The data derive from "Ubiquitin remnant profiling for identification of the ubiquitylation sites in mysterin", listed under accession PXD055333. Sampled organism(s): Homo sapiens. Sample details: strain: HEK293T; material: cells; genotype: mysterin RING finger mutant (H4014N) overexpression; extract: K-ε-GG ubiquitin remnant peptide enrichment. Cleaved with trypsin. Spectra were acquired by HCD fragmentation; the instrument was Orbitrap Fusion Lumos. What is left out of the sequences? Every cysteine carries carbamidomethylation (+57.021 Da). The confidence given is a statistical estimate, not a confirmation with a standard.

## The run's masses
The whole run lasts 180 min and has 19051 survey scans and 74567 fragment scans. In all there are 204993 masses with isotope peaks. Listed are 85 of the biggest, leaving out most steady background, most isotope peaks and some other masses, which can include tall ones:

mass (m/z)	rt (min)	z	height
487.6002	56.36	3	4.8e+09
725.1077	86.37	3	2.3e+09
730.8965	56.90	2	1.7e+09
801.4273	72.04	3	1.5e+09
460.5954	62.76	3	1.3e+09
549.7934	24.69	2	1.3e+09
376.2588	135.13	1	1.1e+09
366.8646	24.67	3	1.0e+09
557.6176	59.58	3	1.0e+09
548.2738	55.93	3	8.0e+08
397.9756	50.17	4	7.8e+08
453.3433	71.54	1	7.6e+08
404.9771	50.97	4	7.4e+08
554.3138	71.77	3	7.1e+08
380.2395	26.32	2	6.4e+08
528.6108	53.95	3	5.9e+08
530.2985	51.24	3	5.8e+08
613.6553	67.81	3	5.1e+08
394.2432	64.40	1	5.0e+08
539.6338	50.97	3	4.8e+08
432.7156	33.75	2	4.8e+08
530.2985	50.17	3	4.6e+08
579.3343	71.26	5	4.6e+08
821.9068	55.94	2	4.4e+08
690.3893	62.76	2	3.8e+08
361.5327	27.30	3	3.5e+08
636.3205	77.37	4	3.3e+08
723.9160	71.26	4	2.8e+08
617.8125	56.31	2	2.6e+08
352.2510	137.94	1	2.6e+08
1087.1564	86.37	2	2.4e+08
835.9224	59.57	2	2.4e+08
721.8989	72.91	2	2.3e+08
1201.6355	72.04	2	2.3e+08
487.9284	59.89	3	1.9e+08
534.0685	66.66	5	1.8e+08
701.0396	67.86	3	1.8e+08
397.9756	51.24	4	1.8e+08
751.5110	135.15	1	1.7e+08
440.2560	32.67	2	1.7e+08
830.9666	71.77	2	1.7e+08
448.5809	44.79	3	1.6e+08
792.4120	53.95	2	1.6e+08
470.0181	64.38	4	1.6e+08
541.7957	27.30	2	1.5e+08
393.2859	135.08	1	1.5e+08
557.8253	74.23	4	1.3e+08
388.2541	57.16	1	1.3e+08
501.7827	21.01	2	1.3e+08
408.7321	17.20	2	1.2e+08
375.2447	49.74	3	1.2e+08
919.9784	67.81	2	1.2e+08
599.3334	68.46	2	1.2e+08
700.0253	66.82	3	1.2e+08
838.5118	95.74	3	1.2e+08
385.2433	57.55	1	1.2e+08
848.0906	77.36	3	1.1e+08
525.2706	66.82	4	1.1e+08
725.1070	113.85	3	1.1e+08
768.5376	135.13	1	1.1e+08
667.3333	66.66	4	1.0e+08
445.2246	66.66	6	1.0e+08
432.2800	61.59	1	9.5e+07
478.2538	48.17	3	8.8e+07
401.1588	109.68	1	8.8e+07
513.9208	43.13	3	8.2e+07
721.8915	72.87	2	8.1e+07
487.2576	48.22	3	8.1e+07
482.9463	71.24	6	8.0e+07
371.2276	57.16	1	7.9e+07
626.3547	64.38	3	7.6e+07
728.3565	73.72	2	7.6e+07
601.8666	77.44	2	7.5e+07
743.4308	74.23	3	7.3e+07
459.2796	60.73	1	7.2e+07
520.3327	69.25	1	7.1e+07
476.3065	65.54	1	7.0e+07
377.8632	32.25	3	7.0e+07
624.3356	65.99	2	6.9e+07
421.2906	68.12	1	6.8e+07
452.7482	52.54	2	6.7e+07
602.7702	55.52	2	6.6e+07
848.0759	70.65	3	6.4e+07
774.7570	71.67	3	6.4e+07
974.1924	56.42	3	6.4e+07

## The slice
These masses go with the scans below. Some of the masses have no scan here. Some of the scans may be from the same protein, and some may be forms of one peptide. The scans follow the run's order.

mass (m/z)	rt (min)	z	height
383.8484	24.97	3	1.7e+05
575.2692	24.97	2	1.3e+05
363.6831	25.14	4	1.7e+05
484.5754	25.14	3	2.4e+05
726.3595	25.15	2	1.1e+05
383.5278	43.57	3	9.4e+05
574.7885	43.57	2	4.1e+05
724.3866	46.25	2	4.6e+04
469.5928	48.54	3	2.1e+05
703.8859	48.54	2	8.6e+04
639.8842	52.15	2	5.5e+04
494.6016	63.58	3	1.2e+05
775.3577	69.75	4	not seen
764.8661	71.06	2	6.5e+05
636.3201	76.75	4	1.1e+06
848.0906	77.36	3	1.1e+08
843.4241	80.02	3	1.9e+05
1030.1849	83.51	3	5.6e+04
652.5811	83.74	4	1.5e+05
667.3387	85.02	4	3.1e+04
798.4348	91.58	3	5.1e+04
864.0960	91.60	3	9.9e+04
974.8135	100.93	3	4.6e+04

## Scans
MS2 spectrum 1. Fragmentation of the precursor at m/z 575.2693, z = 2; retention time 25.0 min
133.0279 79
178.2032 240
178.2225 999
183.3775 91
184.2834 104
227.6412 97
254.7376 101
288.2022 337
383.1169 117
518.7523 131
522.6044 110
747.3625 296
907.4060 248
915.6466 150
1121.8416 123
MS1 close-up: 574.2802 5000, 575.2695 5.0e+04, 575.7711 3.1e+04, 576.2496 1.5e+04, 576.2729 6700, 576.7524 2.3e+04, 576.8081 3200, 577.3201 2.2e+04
Marked peaks:
288.20: y2
747.36: y6
907.41: y7
Peptide call: K[GG]CTENDIR, probability 0.90

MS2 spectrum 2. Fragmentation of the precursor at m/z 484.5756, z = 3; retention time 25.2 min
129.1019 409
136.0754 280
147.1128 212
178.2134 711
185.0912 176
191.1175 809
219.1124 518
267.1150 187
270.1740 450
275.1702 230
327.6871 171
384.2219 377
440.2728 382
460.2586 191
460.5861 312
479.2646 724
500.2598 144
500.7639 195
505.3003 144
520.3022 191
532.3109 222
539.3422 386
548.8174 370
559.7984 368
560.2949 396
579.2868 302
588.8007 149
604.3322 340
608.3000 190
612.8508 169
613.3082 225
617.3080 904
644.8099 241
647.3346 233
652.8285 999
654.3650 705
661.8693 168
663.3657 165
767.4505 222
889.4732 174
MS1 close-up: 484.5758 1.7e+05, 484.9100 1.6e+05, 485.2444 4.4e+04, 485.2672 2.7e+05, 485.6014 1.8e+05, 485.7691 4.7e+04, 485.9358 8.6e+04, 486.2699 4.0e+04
Marked peaks:
129.10: y1-H2O
147.11: y1
191.12: a2
219.11: b2
275.17: y2
500.26: y7-H2O^2+
500.76: y7-NH3^2+
532.31: y4
559.80: y8^2+
560.29: y8^2+ iso1
608.30: y9-H2O^2+
617.31: y9^2+
647.33: y5
652.83: y10^2+
889.47: y6
Peptide call: FADTQK[GG]DKEQK, probability 0.99

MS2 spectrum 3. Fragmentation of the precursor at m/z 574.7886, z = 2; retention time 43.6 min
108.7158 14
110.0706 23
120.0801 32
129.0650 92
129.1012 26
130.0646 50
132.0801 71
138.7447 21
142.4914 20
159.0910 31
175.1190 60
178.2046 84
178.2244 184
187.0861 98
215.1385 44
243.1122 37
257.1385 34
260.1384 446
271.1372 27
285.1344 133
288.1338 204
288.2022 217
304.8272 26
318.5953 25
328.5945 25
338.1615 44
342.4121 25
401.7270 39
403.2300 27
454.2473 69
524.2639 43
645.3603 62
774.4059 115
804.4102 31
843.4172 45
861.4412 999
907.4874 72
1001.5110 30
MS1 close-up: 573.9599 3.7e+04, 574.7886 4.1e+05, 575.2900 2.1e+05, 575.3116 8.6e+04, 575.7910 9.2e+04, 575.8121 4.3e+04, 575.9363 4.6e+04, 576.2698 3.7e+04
Marked peaks:
159.09: imm W
175.12: y1
260.14: a2
288.13: b2
288.20: y2
403.23: y3
524.26: y7^2+
645.36: y4
774.41: y5
861.44: y6
Peptide call: TWSEK[GG]DLR, probability 0.99

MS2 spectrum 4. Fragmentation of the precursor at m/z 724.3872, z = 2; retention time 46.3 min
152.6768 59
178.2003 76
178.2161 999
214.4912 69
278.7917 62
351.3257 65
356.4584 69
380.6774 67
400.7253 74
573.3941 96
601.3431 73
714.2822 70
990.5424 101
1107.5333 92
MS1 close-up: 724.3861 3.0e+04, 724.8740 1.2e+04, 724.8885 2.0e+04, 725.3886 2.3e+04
Marked peaks:
601.34: y5
990.54: y7
Peptide call: ITGDAFK[GG]VQQAR, probability 0.60

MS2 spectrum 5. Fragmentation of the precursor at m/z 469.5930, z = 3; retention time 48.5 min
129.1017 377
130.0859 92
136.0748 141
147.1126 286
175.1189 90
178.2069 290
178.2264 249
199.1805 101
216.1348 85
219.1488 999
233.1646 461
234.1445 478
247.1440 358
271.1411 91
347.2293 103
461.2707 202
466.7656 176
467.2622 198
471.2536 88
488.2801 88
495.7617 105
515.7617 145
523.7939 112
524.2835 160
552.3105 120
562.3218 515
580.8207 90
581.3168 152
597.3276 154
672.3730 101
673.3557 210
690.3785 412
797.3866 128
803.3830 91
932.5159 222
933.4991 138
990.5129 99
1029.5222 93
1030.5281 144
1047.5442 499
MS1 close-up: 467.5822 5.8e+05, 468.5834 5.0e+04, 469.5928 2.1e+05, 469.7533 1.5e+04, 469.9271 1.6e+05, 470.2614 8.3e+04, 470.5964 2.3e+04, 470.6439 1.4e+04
Marked peaks:
129.10: y1-H2O
130.09: y1-NH3
147.11: y1
216.13: y2-H2O
219.15: a2
234.14: y2
247.14: b2
347.23: y3
461.27: y4
466.77: y7^2+
471.25: internal-IDK[GG]
515.76: y8-NH3^2+
524.28: y8^2+
562.32: y5
580.82: y9^2+
672.37: y6-H2O
673.36: y6-NH3
690.38: y6
932.52: y7
1029.52: y8-H2O
1030.53: y8-NH3
1047.54: y8
Peptide call: VFIDK[GG]QTNLSK, probability 0.99

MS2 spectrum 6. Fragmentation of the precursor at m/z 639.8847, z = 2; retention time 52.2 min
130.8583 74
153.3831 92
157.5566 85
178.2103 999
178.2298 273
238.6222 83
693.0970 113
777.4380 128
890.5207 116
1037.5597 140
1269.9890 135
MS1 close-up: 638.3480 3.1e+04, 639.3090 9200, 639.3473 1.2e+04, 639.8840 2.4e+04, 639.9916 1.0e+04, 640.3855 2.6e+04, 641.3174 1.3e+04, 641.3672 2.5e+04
Marked peaks:
777.44: y6
890.52: b8
Peptide call: KLFIGMISK[GG]K, probability 0.50; alternatively KLFIGMISKK[GG], probability 0.05

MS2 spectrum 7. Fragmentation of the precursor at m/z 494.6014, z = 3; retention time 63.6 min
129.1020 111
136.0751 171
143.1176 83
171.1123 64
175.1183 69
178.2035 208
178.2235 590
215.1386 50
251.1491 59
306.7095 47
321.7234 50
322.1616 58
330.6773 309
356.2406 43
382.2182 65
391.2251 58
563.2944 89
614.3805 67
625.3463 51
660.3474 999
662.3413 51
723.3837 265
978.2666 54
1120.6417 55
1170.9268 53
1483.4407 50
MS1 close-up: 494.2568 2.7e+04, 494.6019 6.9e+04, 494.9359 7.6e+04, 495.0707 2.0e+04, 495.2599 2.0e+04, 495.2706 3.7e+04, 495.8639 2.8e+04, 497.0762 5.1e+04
Marked peaks:
136.08: imm Y
175.12: y1
322.16: y4-NH3^2+
330.68: y4^2+
660.35: y4
Peptide call: KLKAAYM[Oxidation]NK[GG]ER, probability 0.60

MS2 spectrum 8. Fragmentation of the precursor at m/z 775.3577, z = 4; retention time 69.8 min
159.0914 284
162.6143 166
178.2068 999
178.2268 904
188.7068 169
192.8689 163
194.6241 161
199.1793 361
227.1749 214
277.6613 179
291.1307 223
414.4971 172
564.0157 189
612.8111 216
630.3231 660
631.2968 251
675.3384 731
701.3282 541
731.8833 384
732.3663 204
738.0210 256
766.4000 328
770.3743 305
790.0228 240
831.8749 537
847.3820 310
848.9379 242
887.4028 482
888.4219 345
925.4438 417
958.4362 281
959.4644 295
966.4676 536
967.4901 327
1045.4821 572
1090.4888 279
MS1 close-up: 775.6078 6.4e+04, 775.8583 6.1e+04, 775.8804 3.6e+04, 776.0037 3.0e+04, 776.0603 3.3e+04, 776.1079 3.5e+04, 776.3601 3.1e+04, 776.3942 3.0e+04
Marked peaks:
159.09: imm W
675.34: b13^2+
701.33: y5
738.02: b21^3+
831.87: y13^2+
887.40: y6
958.44: y7
966.47: b9
Peptide call: K[GG]QSHAASAAPQASSPPDYTMAWAEYYR, probability 0.60

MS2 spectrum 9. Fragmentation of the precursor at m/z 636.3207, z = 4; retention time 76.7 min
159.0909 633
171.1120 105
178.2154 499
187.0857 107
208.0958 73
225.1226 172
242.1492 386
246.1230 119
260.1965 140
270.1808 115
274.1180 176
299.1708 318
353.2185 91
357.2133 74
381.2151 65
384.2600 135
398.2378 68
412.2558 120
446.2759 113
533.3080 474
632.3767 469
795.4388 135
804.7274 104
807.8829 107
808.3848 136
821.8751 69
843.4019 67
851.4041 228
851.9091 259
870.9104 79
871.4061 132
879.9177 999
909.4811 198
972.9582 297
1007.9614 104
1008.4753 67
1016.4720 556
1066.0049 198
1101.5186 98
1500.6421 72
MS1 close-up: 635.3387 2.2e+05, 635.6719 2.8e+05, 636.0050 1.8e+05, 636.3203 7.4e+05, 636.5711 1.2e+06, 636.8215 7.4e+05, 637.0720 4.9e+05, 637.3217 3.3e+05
Marked peaks:
225.12: b2-NH3
242.15: b2
299.17: b3
972.96: b17^2+
1008.48: b9
1101.52: b19^2+
Peptide call: QLGCPFSFAMFRFGQAVTRHGK, probability 0.60

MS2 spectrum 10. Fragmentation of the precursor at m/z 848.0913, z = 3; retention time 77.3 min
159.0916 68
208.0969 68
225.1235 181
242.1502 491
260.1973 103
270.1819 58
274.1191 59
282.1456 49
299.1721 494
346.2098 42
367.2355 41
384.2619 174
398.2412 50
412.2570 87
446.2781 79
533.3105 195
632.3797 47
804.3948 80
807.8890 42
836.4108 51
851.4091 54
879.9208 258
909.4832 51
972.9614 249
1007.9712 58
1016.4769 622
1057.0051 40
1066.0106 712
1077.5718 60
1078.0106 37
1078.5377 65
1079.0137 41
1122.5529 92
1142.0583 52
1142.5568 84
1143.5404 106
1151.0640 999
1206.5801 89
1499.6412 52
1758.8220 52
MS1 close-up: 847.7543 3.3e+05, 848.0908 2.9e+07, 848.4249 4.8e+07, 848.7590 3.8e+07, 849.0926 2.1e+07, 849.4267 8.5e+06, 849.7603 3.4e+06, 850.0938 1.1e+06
Marked peaks:
225.12: b2-NH3
242.15: b2
282.15: b3-NH3
299.17: b3
972.96: b17^2+
1122.55: y19^2+
1142.06: y20-H2O^2+
1142.56: y20-NH3^2+
1151.06: y20^2+
Peptide call: QLGCPFSFAMFRFGQAVTRHGK, probability 0.55

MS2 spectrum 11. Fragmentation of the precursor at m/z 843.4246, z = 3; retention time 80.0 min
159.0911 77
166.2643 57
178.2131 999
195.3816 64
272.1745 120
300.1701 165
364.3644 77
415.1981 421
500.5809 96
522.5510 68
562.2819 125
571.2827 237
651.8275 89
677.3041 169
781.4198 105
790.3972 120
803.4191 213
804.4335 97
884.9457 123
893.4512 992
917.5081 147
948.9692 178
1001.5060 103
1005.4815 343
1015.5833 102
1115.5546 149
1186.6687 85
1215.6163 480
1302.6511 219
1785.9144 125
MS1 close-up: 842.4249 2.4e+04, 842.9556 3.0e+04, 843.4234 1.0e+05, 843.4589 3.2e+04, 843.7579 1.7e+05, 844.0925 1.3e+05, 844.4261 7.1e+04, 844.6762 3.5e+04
Marked peaks:
159.09: imm W
272.17: a2
300.17: b2
415.20: b3
562.28: y4
571.28: internal-PGSK[GG]S
651.83: y11^2+
677.30: y5
790.40: y6
884.95: y15-NH3^2+
893.45: y15^2+
948.97: y16-NH3^2+
1005.48: y8
1215.62: y10
1302.65: y11
Peptide call: IWDISQPGSK[GG]SPISQLDCLNR, probability 0.90

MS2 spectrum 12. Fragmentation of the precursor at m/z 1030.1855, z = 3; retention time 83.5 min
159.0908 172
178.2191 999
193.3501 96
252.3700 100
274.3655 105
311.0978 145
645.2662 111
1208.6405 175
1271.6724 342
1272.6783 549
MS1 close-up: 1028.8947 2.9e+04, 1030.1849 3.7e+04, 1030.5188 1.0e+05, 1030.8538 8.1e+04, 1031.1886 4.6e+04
Marked peaks:
159.09: imm W
1208.64: y22^2+
1271.67: y11
1272.68: y24^2+
Peptide call: GDWSVGAPGGVQEITYTVPADK[GG]CGLVIGK, probability 0.35; alternatively GDWSVGAPGGVQEITYTVPADKCGLVIGK[GG], probability 0.20

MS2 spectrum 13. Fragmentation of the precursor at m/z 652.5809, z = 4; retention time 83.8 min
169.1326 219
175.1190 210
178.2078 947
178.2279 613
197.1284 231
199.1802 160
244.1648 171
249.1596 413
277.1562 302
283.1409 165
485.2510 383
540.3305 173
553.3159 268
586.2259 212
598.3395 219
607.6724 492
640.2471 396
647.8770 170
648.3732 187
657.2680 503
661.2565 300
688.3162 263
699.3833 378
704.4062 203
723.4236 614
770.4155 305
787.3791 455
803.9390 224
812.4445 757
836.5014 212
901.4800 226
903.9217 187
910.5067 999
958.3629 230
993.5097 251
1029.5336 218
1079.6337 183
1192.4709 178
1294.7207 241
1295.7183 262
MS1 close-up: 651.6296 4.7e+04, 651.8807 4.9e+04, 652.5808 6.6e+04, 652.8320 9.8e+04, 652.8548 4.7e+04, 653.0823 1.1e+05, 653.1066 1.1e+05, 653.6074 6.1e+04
Marked peaks:
175.12: y1
283.14: internal-PNA
553.32: y4
586.23: b5
640.25: b6-NH3
647.88: y10^2+
648.37: y10^2+ iso1
657.27: b6
704.41: y11^2+
723.42: y6
803.94: y13-NH3^2+
812.44: y13^2+
836.50: y7
910.51: y15^2+
1294.72: y10
1295.72: y10 iso1
Peptide call: QDMPNAMPVSELTDK[GG]LGLQHLR, probability 0.90

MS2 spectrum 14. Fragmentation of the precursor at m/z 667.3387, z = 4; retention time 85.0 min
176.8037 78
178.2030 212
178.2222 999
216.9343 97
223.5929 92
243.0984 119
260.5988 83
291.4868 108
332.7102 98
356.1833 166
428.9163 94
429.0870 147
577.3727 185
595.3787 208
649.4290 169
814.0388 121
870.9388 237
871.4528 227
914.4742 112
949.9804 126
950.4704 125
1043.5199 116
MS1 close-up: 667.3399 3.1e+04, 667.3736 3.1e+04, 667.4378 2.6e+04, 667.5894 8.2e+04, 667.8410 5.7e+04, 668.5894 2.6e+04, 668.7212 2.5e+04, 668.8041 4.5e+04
Marked peaks:
243.10: b2
356.18: b3
870.94: y15^2+
914.47: y8
949.98: y17^2+
1043.52: y9
Peptide call: [Acetyl]-AELVQGQSAPVGMK[GG]AEGFVDALHR, probability 0.90

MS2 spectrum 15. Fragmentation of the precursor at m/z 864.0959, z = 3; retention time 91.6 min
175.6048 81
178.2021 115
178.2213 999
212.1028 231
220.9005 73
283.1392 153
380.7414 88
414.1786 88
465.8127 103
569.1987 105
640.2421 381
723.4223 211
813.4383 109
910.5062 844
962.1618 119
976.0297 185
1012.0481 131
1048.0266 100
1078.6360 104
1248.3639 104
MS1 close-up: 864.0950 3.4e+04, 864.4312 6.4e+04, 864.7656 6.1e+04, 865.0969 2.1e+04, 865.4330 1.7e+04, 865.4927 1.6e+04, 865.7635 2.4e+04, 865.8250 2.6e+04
Compared with scan 13, this peptide measures about 17.03 Da lighter. Recurring here: that scan's y6 and y15^2+. Moved by the same mass: that scan's b5 to 569.20, b6 to 640.24.
Marked peaks:
212.10: internal-PN
283.14: internal-PNA
414.18: internal-MPNA
569.20: b5
640.24: b6
723.42: y6
910.51: y15^2+
976.03: y16^2+
1078.64: y8
Peptide call: [Gln->pyro-Glu]-QDMPNAMPVSELTDK[GG]LGLQHLR, probability 0.60

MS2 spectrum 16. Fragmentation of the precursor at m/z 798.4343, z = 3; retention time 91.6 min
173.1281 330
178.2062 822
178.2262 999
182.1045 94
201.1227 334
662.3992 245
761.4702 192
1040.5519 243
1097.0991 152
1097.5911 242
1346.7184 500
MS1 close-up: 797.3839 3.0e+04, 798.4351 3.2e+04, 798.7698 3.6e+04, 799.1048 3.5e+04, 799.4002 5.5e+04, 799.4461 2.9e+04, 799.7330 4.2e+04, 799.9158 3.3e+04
Marked peaks:
173.13: a2
201.12: b2
662.40: y6
761.47: y7
1040.55: y17^2+
1097.10: y18^2+
1097.59: y18^2+ iso1
1346.72: y11
Peptide call: TVITEEFKVPDK[GG]MVGFIIGR, probability 0.90

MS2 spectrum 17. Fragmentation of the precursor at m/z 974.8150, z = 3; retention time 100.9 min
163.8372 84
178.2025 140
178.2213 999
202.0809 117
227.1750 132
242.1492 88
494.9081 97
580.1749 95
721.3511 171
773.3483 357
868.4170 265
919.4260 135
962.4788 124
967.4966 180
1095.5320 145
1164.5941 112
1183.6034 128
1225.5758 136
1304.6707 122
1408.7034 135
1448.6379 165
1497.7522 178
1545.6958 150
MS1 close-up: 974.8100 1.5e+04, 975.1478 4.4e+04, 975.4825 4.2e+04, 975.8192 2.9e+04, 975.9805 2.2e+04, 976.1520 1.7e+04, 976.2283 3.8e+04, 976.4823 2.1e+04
Marked peaks:
202.08: b2
721.35: y7
868.42: y8
962.48: y16^2+
967.50: y9
1095.53: y10
1408.70: y13
Peptide call: SNNPAITTAECLK[GG]ALEQVFGSVESSR, probability 0.90

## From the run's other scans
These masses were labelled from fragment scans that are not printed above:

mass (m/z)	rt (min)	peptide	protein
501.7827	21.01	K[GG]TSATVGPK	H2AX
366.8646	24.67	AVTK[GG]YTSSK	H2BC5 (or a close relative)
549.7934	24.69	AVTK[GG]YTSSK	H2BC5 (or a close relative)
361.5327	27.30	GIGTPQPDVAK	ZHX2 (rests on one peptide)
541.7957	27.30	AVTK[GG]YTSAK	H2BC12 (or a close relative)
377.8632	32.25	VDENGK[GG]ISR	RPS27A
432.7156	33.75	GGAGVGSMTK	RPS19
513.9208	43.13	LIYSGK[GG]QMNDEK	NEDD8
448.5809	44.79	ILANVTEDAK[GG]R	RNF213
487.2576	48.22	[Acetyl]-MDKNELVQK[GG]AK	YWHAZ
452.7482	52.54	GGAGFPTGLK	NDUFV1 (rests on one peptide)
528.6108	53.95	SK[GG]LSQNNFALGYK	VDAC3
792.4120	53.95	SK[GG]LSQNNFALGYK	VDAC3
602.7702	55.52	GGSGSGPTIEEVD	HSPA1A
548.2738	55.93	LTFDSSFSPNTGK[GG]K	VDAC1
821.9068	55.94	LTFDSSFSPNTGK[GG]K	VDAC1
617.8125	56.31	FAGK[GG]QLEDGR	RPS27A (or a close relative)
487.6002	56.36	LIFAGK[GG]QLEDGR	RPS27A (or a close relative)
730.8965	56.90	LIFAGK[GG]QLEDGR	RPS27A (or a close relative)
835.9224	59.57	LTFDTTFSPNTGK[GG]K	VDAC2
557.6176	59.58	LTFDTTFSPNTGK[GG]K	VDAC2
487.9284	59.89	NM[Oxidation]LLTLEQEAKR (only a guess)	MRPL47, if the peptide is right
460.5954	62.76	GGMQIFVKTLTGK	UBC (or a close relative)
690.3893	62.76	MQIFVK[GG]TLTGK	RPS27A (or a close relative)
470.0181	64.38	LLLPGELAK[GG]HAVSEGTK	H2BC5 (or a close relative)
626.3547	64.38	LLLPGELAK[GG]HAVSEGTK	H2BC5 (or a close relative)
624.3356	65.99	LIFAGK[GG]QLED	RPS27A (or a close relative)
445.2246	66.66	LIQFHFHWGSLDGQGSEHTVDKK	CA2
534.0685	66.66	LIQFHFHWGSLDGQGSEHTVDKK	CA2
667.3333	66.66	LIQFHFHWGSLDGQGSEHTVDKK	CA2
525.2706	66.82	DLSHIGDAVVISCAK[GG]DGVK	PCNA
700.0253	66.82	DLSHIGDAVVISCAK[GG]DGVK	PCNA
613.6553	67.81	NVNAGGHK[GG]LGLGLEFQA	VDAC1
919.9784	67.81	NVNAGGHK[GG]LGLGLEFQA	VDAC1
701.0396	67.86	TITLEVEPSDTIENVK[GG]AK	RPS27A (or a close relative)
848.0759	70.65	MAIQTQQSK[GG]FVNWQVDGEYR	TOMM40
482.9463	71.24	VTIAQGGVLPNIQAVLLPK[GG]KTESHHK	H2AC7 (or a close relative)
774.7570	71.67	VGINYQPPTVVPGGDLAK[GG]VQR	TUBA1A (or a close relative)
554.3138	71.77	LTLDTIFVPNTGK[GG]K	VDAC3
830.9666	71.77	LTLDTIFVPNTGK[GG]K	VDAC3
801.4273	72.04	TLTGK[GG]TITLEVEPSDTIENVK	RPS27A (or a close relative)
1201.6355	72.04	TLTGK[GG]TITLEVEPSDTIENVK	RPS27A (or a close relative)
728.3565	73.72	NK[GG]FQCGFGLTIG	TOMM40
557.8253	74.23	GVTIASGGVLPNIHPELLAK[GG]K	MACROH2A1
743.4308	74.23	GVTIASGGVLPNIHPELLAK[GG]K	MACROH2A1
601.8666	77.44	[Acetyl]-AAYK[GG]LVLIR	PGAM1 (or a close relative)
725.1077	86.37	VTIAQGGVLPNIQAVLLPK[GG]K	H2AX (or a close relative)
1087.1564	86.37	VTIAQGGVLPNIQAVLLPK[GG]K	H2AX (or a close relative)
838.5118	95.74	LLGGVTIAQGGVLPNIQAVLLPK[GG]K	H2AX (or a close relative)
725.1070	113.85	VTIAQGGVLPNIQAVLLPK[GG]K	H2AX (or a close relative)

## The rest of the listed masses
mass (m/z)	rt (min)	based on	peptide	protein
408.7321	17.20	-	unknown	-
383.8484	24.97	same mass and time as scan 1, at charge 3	K[GG]CTENDIR	CELF1
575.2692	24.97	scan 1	K[GG]CTENDIR	CELF1
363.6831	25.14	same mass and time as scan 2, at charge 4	FADTQK[GG]DKEQK	CELF1
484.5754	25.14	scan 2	FADTQK[GG]DKEQK	CELF1
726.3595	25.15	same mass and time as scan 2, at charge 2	FADTQK[GG]DKEQK	CELF1
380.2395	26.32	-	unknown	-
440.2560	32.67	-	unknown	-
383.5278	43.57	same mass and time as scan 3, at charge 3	TWSEK[GG]DLR	CELF1
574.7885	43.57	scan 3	TWSEK[GG]DLR	CELF1
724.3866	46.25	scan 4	ITGDAFK[GG]VQQAR (uncertain)	FUBP3, if the peptide is right
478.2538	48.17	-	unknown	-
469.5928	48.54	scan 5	VFIDK[GG]QTNLSK	CELF1 (or a close relative)
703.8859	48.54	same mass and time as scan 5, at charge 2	VFIDK[GG]QTNLSK	CELF1 (or a close relative)
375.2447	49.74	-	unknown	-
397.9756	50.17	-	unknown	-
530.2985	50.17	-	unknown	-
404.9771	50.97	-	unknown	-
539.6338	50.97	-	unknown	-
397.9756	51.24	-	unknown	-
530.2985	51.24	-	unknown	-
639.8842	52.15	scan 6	KLFIGMISK[GG]K (uncertain)	CELF1, if the peptide is right
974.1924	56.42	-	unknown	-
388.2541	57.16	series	probably an ethoxylated polymer, one of a series with steps of C2H4O	-
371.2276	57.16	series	probably an ethoxylated polymer, one of a series with steps of C2H4O	-
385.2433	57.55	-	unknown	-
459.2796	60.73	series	probably an ethoxylated polymer, one of a series with steps of C2H4O	-
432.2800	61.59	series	probably an ethoxylated polymer, one of a series with steps of C2H4O	-
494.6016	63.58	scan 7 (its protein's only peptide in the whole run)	KLKAAYM[Oxidation]NK[GG]ER (uncertain)	MNS1, if the peptide is right (rests on one peptide)
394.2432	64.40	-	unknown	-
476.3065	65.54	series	probably an ethoxylated polymer, one of a series with steps of C2H4O	-
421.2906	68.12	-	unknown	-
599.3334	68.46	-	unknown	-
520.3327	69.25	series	probably an ethoxylated polymer, one of a series with steps of C2H4O	-
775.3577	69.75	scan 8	K[GG]QSHAASAAPQASSPPDYTMAWAEYYR (uncertain)	FUBP3, if the peptide is right
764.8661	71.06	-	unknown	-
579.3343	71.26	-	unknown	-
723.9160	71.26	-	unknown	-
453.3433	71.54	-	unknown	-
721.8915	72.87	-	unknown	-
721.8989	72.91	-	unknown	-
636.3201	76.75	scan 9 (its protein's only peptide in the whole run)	QLGCPFSFAMFRFGQAVTRHGK (uncertain)	CD163L1, if the peptide is right (rests on one peptide)
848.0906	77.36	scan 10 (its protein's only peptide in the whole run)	QLGCPFSFAMFRFGQAVTRHGK (uncertain)	CD163L1, if the peptide is right (rests on one peptide)
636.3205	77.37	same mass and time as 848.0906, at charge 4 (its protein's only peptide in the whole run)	QLGCPFSFAMFRFGQAVTRHGK (uncertain)	CD163L1, if the peptide is right (rests on one peptide)
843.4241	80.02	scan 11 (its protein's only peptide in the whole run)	IWDISQPGSK[GG]SPISQLDCLNR	TLE3 (rests on one peptide)
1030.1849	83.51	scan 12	GDWSVGAPGGVQEITYTVPADK[GG]CGLVIGK (only a guess)	FUBP3, if the peptide is right
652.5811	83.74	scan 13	QDMPNAMPVSELTDK[GG]LGLQHLR	ARF5
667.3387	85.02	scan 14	[Acetyl]-AELVQGQSAPVGMK[GG]AEGFVDALHR	FUBP3
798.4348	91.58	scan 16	TVITEEFKVPDK[GG]MVGFIIGR	FUBP3
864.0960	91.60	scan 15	[Gln->pyro-Glu]-QDMPNAMPVSELTDK[GG]LGLQHLR (uncertain)	ARF5, if the peptide is right
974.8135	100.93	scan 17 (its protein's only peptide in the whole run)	SNNPAITTAECLK[GG]ALEQVFGSVESSR	PNMA1 (rests on one peptide)
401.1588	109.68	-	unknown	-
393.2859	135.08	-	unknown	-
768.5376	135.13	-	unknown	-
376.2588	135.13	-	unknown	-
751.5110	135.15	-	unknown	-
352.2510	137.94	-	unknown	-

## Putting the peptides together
- Scans 1, 2, 3 and 5: 4 peptides of CUGBP Elav-like family member 1 (CELF1, Q92879). These scans cover residues 26-33, 118-125, 185-195 and 432-442 of its 486 residues. 1 of the peptides could also come from a close relative. Scan 6 may belong here too.
- Scans 14 and 16: 2 peptides of Far upstream element-binding protein 3 (FUBP3, Q96I24). These scans cover residues 2-25 and 76-95 of its 572 residues. Scans 4, 8 and 12 may belong here too.